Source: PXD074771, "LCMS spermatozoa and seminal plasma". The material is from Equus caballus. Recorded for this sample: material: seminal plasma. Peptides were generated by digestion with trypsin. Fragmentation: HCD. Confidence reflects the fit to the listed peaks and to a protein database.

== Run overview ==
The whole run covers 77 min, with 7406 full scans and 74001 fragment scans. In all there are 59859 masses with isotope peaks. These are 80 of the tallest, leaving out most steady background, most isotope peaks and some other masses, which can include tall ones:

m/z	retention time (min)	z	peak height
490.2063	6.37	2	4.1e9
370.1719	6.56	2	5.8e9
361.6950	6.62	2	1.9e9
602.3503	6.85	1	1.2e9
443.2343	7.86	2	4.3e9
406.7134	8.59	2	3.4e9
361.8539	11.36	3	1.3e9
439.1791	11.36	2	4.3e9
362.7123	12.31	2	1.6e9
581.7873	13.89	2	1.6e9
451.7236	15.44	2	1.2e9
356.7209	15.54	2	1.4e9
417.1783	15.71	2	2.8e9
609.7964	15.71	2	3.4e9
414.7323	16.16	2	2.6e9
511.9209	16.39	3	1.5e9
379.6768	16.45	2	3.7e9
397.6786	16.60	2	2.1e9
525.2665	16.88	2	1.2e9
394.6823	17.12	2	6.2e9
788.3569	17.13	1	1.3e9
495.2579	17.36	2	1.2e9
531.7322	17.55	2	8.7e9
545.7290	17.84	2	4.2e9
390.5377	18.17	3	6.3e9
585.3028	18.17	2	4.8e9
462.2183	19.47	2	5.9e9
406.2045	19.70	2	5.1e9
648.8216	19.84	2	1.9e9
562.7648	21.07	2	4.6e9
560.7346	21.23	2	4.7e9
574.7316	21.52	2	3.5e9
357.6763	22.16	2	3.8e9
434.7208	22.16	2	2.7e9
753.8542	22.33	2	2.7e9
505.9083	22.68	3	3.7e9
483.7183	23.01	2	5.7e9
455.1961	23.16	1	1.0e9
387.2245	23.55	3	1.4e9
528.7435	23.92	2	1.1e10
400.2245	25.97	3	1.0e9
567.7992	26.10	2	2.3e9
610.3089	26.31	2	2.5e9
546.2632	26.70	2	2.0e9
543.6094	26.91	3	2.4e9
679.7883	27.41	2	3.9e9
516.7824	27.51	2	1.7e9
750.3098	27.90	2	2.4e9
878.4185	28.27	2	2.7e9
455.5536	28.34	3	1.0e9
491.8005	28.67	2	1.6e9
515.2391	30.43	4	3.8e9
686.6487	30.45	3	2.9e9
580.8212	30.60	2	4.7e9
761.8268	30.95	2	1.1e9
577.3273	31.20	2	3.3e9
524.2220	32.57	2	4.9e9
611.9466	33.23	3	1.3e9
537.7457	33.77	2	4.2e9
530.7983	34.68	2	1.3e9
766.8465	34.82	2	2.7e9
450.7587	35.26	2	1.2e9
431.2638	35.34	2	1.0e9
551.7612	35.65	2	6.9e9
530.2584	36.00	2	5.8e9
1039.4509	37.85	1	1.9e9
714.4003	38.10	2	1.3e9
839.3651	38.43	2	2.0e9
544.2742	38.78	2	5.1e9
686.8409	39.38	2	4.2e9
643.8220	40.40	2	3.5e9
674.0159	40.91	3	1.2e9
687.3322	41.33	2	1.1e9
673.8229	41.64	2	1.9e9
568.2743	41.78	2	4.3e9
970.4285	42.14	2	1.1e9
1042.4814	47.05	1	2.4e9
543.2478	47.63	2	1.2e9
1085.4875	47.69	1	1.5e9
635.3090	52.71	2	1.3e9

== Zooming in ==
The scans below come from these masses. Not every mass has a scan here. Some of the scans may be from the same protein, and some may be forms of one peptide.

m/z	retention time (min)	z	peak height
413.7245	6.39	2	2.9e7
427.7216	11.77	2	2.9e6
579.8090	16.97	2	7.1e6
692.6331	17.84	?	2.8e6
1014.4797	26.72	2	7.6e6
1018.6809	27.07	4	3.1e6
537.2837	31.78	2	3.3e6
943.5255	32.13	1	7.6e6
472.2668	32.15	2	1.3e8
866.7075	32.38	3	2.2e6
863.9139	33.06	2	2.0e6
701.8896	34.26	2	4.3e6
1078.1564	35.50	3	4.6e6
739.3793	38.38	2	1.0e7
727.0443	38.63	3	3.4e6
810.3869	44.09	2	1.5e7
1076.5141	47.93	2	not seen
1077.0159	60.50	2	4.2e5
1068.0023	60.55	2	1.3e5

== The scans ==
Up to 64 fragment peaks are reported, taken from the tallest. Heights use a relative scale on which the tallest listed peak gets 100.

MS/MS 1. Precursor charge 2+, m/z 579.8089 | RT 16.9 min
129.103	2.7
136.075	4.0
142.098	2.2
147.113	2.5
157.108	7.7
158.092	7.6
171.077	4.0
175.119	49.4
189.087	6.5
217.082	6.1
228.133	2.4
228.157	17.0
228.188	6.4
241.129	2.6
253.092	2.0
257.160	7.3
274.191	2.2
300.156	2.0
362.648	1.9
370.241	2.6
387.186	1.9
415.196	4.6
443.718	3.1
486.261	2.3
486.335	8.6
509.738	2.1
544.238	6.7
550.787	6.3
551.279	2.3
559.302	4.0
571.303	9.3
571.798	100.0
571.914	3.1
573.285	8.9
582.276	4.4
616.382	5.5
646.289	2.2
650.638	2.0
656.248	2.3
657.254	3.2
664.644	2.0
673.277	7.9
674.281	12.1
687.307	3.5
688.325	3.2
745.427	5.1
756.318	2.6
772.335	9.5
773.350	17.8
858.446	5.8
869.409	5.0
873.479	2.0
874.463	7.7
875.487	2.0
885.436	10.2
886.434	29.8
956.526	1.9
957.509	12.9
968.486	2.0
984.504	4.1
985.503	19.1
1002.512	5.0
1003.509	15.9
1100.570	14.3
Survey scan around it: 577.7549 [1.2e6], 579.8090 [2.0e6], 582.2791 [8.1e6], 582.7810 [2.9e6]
Potential peptides:
- REEEEVLVR (99%)
From: 1-alkyl-2-acetylglycerophosphocholine esterase (PLA2G7, A0A9L0S6X4)
Annotation: {"157.108": "y1-H2O", "158.092": "y1-NH3", "175.119": "y1", "257.160": "y2-NH3", "274.191": "y2", "370.241": "y3-NH3", "415.196": "b3", "486.335": "y4", "544.238": "b4", "571.303": "p-NH3++", "656.248": "b5-NH3", "673.277": "b5", "873.479": "y7", "885.436": "b7", "984.504": "b8", "985.503": "y8-NH3", "1002.512": "y8"}

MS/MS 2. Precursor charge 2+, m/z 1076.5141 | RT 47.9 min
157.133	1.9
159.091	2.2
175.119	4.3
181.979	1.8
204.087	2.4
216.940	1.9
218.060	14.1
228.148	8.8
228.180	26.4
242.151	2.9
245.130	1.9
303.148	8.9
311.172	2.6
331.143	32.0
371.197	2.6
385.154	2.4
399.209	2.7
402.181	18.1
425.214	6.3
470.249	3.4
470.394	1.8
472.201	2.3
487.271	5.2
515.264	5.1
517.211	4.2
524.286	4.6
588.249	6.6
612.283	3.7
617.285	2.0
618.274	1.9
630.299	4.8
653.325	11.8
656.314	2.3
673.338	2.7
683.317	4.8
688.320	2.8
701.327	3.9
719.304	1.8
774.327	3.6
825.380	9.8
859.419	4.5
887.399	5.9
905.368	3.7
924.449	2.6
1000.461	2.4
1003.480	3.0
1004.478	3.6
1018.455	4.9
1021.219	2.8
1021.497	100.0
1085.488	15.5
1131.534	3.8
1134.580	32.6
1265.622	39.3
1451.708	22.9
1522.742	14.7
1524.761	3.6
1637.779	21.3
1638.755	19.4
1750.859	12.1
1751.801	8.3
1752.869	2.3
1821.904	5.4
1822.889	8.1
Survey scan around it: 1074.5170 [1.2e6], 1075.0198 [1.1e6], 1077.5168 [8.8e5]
Potential peptides:
- C(cam)GIALDAWMLPVGDEVYSR (99%)
From: 1-alkyl-2-acetylglycerophosphocholine esterase (PLA2G7, A0A9L0S6X4)
Annotation: {"159.091": "imm(W)", "175.119": "y1", "218.060": "b2", "242.151": "int GIA", "245.130": "int ML", "303.148": "a3", "331.143": "b3", "402.181": "b4", "425.214": "y3", "487.271": "a5", "515.264": "b5", "524.286": "y4", "612.283": "b6-H2O", "630.299": "b6", "653.325": "y5", "673.338": "a7", "683.317": "b7-H2O", "701.327": "b7", "825.380": "y7", "859.419": "a8", "887.399": "b8", "924.449": "y8", "1003.480": "y9-H2O", "1004.478": "y9-NH3", "1018.455": "b9", "1021.497": "y9", "1131.534": "b10", "1134.580": "y10", "1265.622": "y11", "1451.708": "y12", "1522.742": "y13", "1637.779": "y14", "1750.859": "y15", "1821.904": "y16"}

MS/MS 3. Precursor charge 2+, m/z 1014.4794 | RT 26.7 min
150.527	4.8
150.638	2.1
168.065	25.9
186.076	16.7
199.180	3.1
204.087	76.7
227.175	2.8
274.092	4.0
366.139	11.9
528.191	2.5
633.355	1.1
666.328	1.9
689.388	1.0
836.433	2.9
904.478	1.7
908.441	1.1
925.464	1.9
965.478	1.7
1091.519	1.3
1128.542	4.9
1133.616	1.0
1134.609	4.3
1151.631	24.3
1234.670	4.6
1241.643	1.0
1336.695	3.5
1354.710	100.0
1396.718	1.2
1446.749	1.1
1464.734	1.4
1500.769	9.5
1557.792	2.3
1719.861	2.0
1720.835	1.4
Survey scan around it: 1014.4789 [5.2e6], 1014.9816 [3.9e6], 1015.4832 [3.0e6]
Potential peptides:
- ILYEGLN(HexNAc2Hex2Fuc1)TTK (90%)
From: Serine peptidase inhibitor Kazal type 8 (putative) (SPINK8, A0A5F5Q102)
Annotation: {"168.065": "oxonium HexNAc-2H2O", "186.076": "oxonium HexNAc-H2O", "199.180": "a2", "204.087": "oxonium HexNAc", "227.175": "b2", "366.139": "oxonium HexHexNAc", "528.191": "oxonium Hex2HexNAc", "633.355": "y6", "689.388": "b6", "904.478": "b8", "908.441": "y8-NH3", "925.464": "y8", "1151.631": "Y0", "1354.710": "Y1", "1500.769": "Y1+Fuc", "1557.792": "Y2"}

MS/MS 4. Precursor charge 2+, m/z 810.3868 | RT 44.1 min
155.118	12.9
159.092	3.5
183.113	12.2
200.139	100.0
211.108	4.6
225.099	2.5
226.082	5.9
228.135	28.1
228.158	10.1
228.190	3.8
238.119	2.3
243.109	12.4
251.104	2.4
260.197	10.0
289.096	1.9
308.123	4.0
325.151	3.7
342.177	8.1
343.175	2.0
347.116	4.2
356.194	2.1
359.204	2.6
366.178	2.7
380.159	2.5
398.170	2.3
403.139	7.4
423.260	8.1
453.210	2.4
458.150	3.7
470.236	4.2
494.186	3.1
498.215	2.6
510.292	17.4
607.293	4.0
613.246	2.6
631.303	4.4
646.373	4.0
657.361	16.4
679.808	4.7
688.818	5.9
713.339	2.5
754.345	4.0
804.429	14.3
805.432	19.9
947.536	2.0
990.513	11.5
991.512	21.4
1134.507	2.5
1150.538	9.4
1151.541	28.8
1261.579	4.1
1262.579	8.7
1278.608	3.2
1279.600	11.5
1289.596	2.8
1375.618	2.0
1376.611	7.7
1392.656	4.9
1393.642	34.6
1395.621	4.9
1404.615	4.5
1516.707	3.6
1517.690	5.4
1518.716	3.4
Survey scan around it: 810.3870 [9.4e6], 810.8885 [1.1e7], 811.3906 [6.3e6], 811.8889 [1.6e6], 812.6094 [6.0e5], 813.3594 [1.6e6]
Potential peptides:
- NINQC(cam)WFFSYIK (99%)
From: Serine peptidase inhibitor Kazal type 8 (putative) (SPINK8, A0A5F5Q102)
Annotation: {"159.092": "imm(W)", "200.139": "a2", "211.108": "b2-NH3", "228.135": "b2", "243.109": "int NQ", "251.104": "int SY", "260.197": "y2", "289.096": "int QC(cam)", "325.151": "b3-NH3", "342.177": "b3", "347.116": "int C(cam)W", "356.194": "int INQ", "380.159": "int FSY-H2O", "398.170": "int FSY", "403.139": "int NQC(cam)", "423.260": "y3", "453.210": "b4-NH3", "470.236": "b4", "494.186": "int C(cam)WF", "510.292": "y4", "613.246": "b5-NH3", "657.361": "y5", "804.429": "y6", "990.513": "y7", "1150.538": "y8", "1261.579": "y9-NH3", "1278.608": "y9", "1375.618": "y10-NH3"}

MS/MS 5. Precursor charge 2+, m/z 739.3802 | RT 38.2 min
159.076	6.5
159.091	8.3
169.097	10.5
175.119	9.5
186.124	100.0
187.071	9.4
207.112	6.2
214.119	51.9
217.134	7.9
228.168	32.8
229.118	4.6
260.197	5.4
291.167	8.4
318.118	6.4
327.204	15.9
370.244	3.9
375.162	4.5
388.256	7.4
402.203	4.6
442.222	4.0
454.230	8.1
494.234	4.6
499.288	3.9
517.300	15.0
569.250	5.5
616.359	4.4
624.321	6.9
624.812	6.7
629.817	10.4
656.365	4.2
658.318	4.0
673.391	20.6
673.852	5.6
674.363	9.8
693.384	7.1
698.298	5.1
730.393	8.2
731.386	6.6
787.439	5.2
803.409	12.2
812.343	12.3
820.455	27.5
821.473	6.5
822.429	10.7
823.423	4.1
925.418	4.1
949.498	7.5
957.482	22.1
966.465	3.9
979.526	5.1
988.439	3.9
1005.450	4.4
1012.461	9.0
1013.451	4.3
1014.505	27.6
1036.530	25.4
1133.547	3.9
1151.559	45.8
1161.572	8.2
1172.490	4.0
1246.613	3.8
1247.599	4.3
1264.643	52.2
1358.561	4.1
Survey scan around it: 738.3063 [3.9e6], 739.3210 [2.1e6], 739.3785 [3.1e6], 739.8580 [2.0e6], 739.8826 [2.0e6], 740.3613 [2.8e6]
Potential peptides:
- NVLDSEFGVEQLK (99%)
From: 1-alkyl-2-acetylglycerophosphocholine esterase (PLA2G7, A0A9L0S6X4)
Annotation: {"186.124": "a2", "214.119": "b2", "229.118": "int LD", "260.197": "y2", "327.204": "b3", "370.244": "y3-H2O", "388.256": "y3", "499.288": "y4-H2O", "517.300": "y4", "616.359": "y5", "656.365": "y6-NH3", "673.391": "y6", "673.852": "y12-NH3++", "820.455": "y7", "949.498": "y8", "1036.530": "y9", "1133.547": "y10-H2O", "1151.559": "y10", "1264.643": "y11"}
Further peaks fit a co-eluting peptide: YGPFGPEMTNPLR, charge 2, m/z 739.86; its peaks: y1 175.119, y6 731.386, y8 957.482, y9 1014.505, y10 1161.572

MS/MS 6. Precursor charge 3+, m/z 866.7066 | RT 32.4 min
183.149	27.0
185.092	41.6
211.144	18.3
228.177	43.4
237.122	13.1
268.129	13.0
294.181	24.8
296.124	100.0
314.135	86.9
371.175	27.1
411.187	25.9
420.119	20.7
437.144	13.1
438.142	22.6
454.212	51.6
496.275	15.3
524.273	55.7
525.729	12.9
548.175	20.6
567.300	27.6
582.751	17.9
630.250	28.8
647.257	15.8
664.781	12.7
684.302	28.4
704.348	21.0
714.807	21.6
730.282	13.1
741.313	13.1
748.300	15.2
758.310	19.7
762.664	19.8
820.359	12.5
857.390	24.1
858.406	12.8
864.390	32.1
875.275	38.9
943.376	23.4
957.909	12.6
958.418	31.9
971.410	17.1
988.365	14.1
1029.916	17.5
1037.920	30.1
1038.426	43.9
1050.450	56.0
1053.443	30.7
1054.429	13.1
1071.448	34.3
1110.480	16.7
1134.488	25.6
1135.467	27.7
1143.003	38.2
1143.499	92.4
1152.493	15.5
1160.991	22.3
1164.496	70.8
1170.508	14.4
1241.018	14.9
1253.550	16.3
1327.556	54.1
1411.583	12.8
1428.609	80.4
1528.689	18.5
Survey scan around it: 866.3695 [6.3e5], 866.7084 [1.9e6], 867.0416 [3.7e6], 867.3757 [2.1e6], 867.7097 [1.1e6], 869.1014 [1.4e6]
Potential peptides:
- PSEPIC(cam)GSDQVTYNGEC(cam)HLC(cam)FK (99%)
From: Serine peptidase inhibitor Kazal type 8 (putative) (SPINK8, A0A5F5Q102)
Annotation: {"183.149": "int PI-CO", "185.092": "b2", "211.144": "int PI", "294.181": "y2", "296.124": "b3-H2O", "314.135": "b3", "371.175": "int PIC(cam)", "411.187": "b4", "420.119": "int C(cam)GSD", "454.212": "y3", "496.275": "a5", "524.273": "b5", "525.729": "y8++", "567.300": "y4", "582.751": "y9++", "684.302": "b6", "704.348": "y5", "714.807": "y11++", "741.313": "b7", "864.390": "y6", "943.376": "b9", "957.909": "y16++", "1037.920": "y17++", "1038.426": "y17++ isotope", "1050.450": "y8", "1053.443": "b10-H2O", "1054.429": "b10-NH3", "1071.448": "b10", "1134.488": "y19-NH3++", "1143.003": "y19++", "1143.499": "y19++ isotope", "1152.493": "b11-H2O", "1164.496": "y9", "1170.508": "b11", "1253.550": "b12-H2O", "1327.556": "y10", "1411.583": "y11-NH3", "1428.609": "y11"}

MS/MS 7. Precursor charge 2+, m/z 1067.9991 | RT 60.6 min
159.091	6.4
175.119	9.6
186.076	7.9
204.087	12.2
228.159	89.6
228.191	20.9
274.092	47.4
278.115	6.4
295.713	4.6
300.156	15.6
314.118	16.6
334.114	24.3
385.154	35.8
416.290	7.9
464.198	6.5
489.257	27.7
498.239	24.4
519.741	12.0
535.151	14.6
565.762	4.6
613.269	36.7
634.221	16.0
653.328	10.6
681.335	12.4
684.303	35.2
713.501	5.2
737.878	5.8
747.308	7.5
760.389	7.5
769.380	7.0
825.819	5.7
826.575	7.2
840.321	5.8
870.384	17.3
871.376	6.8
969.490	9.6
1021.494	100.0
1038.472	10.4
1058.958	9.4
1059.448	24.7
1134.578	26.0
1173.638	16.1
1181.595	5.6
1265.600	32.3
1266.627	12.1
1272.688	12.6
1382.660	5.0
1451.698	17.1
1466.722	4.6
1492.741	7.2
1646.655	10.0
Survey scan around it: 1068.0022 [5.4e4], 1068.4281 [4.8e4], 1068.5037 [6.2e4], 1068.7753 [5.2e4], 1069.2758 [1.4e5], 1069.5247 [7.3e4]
Against scan 2, the neutral mass is about 17.03 Da lighter. The peaks in common include scan 2's y1, y5, y9, y10 and y12. Shifted by that mass: scan 2's b3 to 314.118, b4 to 385.154, b5 to 498.239, b6 to 613.269, b7 to 684.303.
Potential peptides:
- C(pyrocam)GIALDAWMLPVGDEVYSR (70%)
From: 1-alkyl-2-acetylglycerophosphocholine esterase (PLA2G7, A0A9L0S6X4), if the peptide is right
Annotation: {"159.091": "imm(W)", "175.119": "y1", "300.156": "int ALD", "314.118": "b3", "385.154": "b4", "498.239": "b5", "613.269": "b6", "653.328": "y5", "684.303": "b7", "870.384": "b8", "1021.494": "y9", "1134.578": "y10", "1451.698": "y12"}

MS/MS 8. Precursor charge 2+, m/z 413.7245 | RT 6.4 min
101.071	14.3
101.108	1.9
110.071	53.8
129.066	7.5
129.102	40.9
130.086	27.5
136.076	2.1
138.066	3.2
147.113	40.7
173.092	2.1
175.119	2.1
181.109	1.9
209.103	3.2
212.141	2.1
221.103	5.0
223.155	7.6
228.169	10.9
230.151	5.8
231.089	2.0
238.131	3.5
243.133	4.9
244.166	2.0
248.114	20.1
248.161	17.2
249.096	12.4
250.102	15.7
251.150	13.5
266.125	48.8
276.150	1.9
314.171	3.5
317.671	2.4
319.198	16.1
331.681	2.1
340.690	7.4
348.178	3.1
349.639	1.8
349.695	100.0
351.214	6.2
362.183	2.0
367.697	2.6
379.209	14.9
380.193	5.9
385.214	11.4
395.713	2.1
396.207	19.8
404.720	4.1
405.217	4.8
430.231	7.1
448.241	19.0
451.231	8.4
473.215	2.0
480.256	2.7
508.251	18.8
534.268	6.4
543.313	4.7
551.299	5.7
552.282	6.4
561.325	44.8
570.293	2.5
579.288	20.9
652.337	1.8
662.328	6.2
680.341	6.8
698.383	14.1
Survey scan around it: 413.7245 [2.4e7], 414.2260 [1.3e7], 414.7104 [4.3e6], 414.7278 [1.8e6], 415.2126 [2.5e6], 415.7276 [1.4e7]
Potential peptides:
- GAHLEATK (99%)
From: Serine peptidase inhibitor Kazal type 8 (putative) (SPINK8, A0A5F5Q102)
Annotation: {"101.071": "a2", "101.108": "imm(K)", "110.071": "imm(H)", "129.066": "b2", "129.102": "y1-H2O", "130.086": "y1-NH3", "147.113": "y1", "173.092": "int AT", "181.109": "int AH-CO", "209.103": "int AH", "223.155": "int HL-CO", "230.151": "y2-H2O", "238.131": "a3", "243.133": "int LE", "248.114": "b3-H2O", "248.161": "y2", "251.150": "int HL", "266.125": "b3", "314.171": "int LEA", "319.198": "y3", "340.690": "y6-H2O++", "349.695": "y6++", "351.214": "a4", "362.183": "int HLE-H2O", "379.209": "b4", "380.193": "int HLE", "385.214": "y7++", "404.720": "p-H2O++", "430.231": "y4-H2O", "448.241": "y4", "451.231": "int AHLE", "480.256": "a5", "508.251": "b5", "543.313": "y5-H2O", "561.325": "y5", "579.288": "b6", "652.337": "a7", "662.328": "b7-H2O", "680.341": "b7", "698.383": "y6"}

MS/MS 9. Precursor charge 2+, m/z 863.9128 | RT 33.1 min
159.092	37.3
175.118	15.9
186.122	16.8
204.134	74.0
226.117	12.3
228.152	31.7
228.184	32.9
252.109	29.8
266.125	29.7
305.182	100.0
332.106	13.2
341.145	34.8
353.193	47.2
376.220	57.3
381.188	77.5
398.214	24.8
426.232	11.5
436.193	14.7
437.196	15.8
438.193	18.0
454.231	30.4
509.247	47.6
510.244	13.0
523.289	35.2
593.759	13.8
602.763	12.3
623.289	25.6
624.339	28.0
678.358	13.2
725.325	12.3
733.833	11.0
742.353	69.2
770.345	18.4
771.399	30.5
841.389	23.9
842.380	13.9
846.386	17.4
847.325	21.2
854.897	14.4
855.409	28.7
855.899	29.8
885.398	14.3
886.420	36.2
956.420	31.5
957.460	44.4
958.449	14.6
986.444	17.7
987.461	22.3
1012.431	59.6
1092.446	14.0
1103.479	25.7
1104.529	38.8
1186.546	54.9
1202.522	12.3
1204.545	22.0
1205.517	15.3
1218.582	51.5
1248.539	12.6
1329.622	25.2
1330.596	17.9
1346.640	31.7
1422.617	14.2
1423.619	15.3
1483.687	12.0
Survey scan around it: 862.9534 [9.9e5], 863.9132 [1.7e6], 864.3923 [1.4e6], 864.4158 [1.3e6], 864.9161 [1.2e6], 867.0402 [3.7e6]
Potential peptides:
- GSVHQNFADFTFATGK (99%)
From: 1-alkyl-2-acetylglycerophosphocholine esterase (PLA2G7, A0A9L0S6X4)
Annotation: {"186.122": "y2-H2O", "204.134": "y2", "226.117": "b3-H2O", "266.125": "int HQ", "305.182": "y3", "353.193": "a4", "376.220": "y4", "381.188": "b4", "509.247": "b5", "523.289": "y5", "593.759": "b11-H2O++", "602.763": "b11++", "623.289": "b6", "624.339": "y6", "733.833": "y13-NH3++", "742.353": "y13++", "770.345": "b7", "771.399": "y7", "841.389": "b8", "854.897": "p-H2O++", "855.409": "p-NH3++", "886.420": "y8", "956.420": "b9", "957.460": "y9", "1103.479": "b10", "1104.529": "y10", "1186.546": "b11-H2O", "1204.545": "b11", "1218.582": "y11", "1329.622": "y12-NH3", "1346.640": "y12", "1422.617": "b13", "1423.619": "b13 isotope", "1483.687": "y13"}

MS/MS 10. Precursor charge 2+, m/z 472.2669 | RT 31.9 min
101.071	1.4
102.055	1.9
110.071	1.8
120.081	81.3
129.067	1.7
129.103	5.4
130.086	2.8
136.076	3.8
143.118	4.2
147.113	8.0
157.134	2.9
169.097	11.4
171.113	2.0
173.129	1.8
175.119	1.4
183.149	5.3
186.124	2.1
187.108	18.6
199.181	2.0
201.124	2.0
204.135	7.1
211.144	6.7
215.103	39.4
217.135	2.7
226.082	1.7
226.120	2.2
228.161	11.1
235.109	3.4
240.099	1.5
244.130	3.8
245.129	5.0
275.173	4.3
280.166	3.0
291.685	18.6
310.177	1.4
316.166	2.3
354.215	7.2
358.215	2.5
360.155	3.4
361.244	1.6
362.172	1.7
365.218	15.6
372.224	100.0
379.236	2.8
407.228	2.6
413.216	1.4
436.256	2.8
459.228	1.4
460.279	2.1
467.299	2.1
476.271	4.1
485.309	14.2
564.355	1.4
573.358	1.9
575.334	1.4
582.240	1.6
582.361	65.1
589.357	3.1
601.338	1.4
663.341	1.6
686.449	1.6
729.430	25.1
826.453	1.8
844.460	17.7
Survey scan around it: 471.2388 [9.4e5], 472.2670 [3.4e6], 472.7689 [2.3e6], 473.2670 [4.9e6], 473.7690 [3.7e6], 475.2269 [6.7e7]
Potential peptides:
- VDFPLPAGK (99%)
From: Serine peptidase inhibitor Kazal type 8 (putative) (SPINK8, A0A5F5Q102)
Annotation: {"101.071": "int AG-CO", "120.081": "imm(F)", "129.067": "int AG", "129.103": "y1-H2O", "130.086": "y1-NH3", "147.113": "y1", "169.097": "int PA", "183.149": "int PL-CO", "186.124": "y2-H2O", "187.108": "a2", "204.135": "y2", "211.144": "int PL", "215.103": "b2", "217.135": "int FP-CO", "226.120": "int PAG", "245.129": "int FP", "275.173": "y3", "291.685": "y6++", "354.215": "y4-H2O", "358.215": "int FPL", "360.155": "int DFP", "362.172": "b3", "365.218": "y7++", "372.224": "y4", "379.236": "int PLPA", "436.256": "int PLPAG", "459.228": "b4", "485.309": "y5", "582.361": "y6", "729.430": "y7", "826.453": "y8-H2O", "844.460": "y8"}

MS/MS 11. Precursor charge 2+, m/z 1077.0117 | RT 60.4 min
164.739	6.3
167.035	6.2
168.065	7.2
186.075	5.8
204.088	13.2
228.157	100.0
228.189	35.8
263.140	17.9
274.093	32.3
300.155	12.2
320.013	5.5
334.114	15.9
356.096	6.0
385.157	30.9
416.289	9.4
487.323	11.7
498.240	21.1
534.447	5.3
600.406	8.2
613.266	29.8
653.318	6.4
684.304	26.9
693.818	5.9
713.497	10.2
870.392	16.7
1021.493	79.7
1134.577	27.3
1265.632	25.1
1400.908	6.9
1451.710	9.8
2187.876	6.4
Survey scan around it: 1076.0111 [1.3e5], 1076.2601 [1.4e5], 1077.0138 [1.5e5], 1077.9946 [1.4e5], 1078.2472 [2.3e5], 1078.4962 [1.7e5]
Potential peptides:
- C(cam)GIALDAWMLPVGDEVYSR isolated at M+1 (90%)
From: 1-alkyl-2-acetylglycerophosphocholine esterase (PLA2G7, A0A9L0S6X4)
Annotation: {"300.155": "int ALD", "653.318": "y5", "1021.493": "y9", "1134.577": "y10", "1265.632": "y11", "1451.710": "y12"}

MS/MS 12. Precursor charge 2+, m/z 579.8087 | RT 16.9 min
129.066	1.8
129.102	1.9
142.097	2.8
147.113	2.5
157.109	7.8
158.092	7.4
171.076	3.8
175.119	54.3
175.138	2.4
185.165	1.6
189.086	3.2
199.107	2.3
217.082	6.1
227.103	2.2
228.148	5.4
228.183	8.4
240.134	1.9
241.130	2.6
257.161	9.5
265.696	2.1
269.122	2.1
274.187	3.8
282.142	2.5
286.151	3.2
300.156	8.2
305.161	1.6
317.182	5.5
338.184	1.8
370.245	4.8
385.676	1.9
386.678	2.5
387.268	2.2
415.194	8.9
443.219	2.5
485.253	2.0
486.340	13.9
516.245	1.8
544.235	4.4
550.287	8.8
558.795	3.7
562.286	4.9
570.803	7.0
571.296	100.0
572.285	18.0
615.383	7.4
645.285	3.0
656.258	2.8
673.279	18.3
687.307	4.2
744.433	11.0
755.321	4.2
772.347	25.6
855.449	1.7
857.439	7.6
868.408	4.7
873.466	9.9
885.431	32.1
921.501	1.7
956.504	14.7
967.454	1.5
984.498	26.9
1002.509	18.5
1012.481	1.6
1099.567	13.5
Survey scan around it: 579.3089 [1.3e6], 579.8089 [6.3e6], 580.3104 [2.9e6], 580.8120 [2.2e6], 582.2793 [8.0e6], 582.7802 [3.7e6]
The same precursor as scan 1 and at about the same time. Shared peaks include that scan's b5, b7, b8, y1, y2, y4, y7 and y8.
Potential peptides:
- REEEEVLVR (99%)
From: 1-alkyl-2-acetylglycerophosphocholine esterase (PLA2G7, A0A9L0S6X4)
Annotation: {"157.109": "y1-H2O", "158.092": "y1-NH3", "175.119": "y1", "257.161": "y2-NH3", "269.122": "b2-NH3", "274.187": "y2", "286.151": "b2", "370.245": "y3-NH3", "386.678": "b6++", "387.268": "y3", "415.194": "b3", "443.219": "b7++", "486.340": "y4", "544.235": "b4", "570.803": "p-H2O++", "571.296": "p-NH3++", "615.383": "y5", "645.285": "a5", "656.258": "b5-NH3", "673.279": "b5", "755.321": "b6-NH3", "772.347": "b6", "855.449": "y7-H2O", "857.439": "a7", "868.408": "b7-NH3", "873.466": "y7", "885.431": "b7", "956.504": "a8", "984.498": "b8", "1002.509": "y8"}

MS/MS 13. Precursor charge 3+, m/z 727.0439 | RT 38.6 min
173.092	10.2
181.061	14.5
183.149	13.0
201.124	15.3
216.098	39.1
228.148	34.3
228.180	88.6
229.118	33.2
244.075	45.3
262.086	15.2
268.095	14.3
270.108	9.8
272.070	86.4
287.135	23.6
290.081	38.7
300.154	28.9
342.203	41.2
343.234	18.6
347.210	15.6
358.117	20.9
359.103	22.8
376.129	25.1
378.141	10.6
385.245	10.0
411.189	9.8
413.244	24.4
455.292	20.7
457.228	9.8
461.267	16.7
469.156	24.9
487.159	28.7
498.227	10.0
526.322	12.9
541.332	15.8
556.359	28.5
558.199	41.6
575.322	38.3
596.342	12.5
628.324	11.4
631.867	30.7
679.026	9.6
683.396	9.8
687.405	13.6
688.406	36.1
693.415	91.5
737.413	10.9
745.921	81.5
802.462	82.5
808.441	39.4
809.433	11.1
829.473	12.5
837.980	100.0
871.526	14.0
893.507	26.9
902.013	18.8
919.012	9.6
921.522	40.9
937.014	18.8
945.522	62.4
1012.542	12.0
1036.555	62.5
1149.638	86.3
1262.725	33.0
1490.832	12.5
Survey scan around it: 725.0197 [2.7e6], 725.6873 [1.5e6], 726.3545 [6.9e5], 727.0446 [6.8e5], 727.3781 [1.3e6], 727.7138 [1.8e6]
Potential peptides:
- EC(cam)SQALDLILDIDHGRPVK (99%)
From: 1-alkyl-2-acetylglycerophosphocholine esterase (PLA2G7, A0A9L0S6X4)
Annotation: {"201.124": "int LD-CO", "216.098": "int SQ", "229.118": "int LD", "262.086": "a2", "272.070": "b2-H2O", "287.135": "int SQA", "290.081": "b2", "300.154": "int ALD", "342.203": "int LDL", "343.234": "y3", "347.210": "y6++", "358.117": "int C(cam)SQ-H2O", "359.103": "b3-H2O", "376.129": "int C(cam)SQ", "457.228": "int LDID", "461.267": "y8++", "487.159": "b4-H2O", "556.359": "y5", "558.199": "b5-H2O", "575.322": "y10++", "631.867": "y11++", "688.406": "y12++", "693.415": "y6", "737.413": "y13-NH3++", "745.921": "y13++", "802.462": "y14++", "808.441": "y7", "829.473": "y15-NH3++", "837.980": "y15++", "902.013": "y16++", "921.522": "y8", "937.014": "y17-NH3++", "945.522": "y17++", "1036.555": "y9", "1149.638": "y10", "1262.725": "y11", "1490.832": "y13"}

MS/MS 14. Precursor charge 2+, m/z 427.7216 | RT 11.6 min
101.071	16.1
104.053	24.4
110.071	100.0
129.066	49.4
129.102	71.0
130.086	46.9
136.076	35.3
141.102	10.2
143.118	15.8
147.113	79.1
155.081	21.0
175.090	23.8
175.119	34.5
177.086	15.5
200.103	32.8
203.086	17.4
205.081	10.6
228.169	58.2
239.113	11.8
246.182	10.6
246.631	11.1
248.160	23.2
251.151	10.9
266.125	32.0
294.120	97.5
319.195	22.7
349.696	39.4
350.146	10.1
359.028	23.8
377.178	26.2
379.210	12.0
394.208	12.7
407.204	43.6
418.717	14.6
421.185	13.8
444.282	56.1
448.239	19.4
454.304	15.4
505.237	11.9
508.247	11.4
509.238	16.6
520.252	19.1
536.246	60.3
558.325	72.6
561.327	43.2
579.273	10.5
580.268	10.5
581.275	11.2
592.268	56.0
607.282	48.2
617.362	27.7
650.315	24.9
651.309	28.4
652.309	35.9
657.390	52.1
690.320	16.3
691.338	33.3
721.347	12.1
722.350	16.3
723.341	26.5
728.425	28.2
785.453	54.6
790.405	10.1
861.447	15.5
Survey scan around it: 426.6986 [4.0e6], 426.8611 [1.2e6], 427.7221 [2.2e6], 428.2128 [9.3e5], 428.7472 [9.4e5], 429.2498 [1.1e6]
Against scan 8, the neutral mass is about 27.99 Da heavier. Shared peaks include scan 8's y1, y2, y3, y4, y5 and y6++. Shifted by that mass: scan 8's b3 to 294.120, b4 to 407.204, b5 to 536.246, b6 to 607.282.
Potential peptides:
- (fo)-GAHLEATK (80%)
From: Serine peptidase inhibitor Kazal type 8 (putative) (SPINK8, A0A5F5Q102), if the peptide is right
Annotation: {"110.071": "imm(H)", "129.066": "a2", "129.102": "y1-H2O", "130.086": "y1-NH3", "147.113": "y1", "248.160": "y2", "266.125": "a3", "294.120": "b3", "319.195": "y3", "349.696": "y6++", "379.210": "a4", "407.204": "b4", "418.717": "p-H2O++", "448.239": "y4", "536.246": "b5", "561.327": "y5", "607.282": "b6", "690.320": "b7-H2O"}

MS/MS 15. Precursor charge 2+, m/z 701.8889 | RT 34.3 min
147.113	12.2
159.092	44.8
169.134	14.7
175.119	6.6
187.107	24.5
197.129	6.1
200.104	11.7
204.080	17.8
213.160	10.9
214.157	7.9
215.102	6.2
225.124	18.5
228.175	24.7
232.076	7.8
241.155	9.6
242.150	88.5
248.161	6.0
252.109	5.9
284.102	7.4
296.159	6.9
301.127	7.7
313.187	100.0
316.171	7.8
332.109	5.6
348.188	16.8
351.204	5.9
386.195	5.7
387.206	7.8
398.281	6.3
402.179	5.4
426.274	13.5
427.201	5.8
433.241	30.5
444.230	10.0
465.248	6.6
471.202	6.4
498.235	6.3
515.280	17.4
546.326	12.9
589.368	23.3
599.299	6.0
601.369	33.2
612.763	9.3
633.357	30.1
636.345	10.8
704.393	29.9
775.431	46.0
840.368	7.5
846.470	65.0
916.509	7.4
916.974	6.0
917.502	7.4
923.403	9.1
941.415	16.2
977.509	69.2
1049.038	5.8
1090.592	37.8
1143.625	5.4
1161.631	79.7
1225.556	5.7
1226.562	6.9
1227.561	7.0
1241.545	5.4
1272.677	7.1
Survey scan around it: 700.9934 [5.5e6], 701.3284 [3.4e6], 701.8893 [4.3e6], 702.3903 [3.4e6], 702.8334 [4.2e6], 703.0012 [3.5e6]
Potential peptides:
- IQALMAAASLGQTK (99%)
From: 1-alkyl-2-acetylglycerophosphocholine esterase (PLA2G7, A0A9L0S6X4)
Annotation: {"147.113": "y1", "200.104": "int QA", "214.157": "a2", "225.124": "b2-NH3", "242.150": "b2", "248.161": "y2", "296.159": "b3-NH3", "313.187": "b3", "316.171": "int ALM", "387.206": "int ALMA", "426.274": "b4", "433.241": "y4", "444.230": "int QALM", "546.326": "y5", "633.357": "y6", "636.345": "y13-H2O++", "704.393": "y7", "775.431": "y8", "846.470": "y9", "977.509": "y10", "1090.592": "y11", "1143.625": "y12-H2O", "1161.631": "y12"}

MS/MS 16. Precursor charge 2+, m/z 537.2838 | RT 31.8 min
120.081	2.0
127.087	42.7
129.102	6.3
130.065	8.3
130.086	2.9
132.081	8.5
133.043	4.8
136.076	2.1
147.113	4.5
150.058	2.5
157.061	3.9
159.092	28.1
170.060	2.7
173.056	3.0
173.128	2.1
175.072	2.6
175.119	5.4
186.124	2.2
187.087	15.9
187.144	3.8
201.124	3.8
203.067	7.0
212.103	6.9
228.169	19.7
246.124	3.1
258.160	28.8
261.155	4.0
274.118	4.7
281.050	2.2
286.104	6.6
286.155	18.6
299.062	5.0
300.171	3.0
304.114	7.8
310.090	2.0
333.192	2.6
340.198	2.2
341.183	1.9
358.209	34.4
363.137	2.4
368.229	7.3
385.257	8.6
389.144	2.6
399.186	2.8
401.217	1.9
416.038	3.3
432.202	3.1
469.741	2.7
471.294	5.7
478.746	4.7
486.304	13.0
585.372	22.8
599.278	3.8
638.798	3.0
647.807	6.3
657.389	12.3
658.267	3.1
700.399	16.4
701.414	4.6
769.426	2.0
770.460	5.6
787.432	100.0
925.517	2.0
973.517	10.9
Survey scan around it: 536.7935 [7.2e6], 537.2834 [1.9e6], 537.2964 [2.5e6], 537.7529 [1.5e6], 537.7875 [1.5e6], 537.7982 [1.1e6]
Potential peptides:
- SDTLWIPNK (99%)
From: 1-alkyl-2-acetylglycerophosphocholine esterase (PLA2G7, A0A9L0S6X4)
Annotation: {"129.102": "y1-H2O", "130.086": "y1-NH3", "147.113": "y1", "159.092": "imm(W)", "175.072": "a2", "203.067": "b2", "261.155": "y2", "286.104": "b3-H2O", "304.114": "b3", "340.198": "y3-H2O", "341.183": "y3-NH3", "358.209": "y3", "399.186": "b4-H2O", "401.217": "int TLW", "471.294": "y4", "770.460": "y6"}
Further peaks fit a co-eluting peptide: VWSDVTPLR, charge 2, m/z 536.79; its peaks: y1 175.119, b2 286.155, y3 385.257, y4 486.304, y5 585.372, y6 700.399, y7 787.432, y8 973.517

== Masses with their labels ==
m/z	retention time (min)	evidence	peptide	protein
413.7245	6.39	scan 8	GAHLEATK	SPINK8
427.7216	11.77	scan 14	(fo)-GAHLEATK (uncertain)	SPINK8, if the peptide is right
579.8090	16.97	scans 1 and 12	REEEEVLVR	PLA2G7
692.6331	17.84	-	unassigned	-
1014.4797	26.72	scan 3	ILYEGLN(HexNAc2Hex2Fuc1)TTK	SPINK8
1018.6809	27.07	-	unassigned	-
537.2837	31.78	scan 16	SDTLWIPNK	PLA2G7
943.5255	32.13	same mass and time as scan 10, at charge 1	VDFPLPAGK	SPINK8
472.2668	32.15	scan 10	VDFPLPAGK	SPINK8
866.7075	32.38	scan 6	PSEPIC(cam)GSDQVTYNGEC(cam)HLC(cam)FK	SPINK8
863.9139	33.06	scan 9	GSVHQNFADFTFATGK	PLA2G7
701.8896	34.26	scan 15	IQALMAAASLGQTK	PLA2G7
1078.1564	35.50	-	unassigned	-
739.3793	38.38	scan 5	NVLDSEFGVEQLK	PLA2G7
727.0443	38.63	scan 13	EC(cam)SQALDLILDIDHGRPVK	PLA2G7
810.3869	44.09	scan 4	NINQC(cam)WFFSYIK	SPINK8
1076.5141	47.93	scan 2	C(cam)GIALDAWMLPVGDEVYSR	PLA2G7
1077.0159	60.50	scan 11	C(cam)GIALDAWMLPVGDEVYSR isolated at M+1	PLA2G7
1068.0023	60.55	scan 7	C(pyrocam)GIALDAWMLPVGDEVYSR (uncertain)	PLA2G7, if the peptide is right

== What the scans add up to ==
- Scans 1, 2, 5, 9, 11, 12, 13, 15 and 16: 7 peptides of 1-alkyl-2-acetylglycerophosphocholine esterase (PLA2G7, A0A9L0S6X4). These scans cover residues 110-123, 161-169, 279-287, 297-328, 360-378 and 417-432 of its 512 residues. Scan 7 may belong here too.
- Scans 3, 4, 6, 8 and 10: 5 peptides of Serine peptidase inhibitor Kazal type 8 (putative) (SPINK8, A0A5F5Q102). These scans cover residues 22-38 and 44-87 of its 96 residues. Scan 14 may belong here too.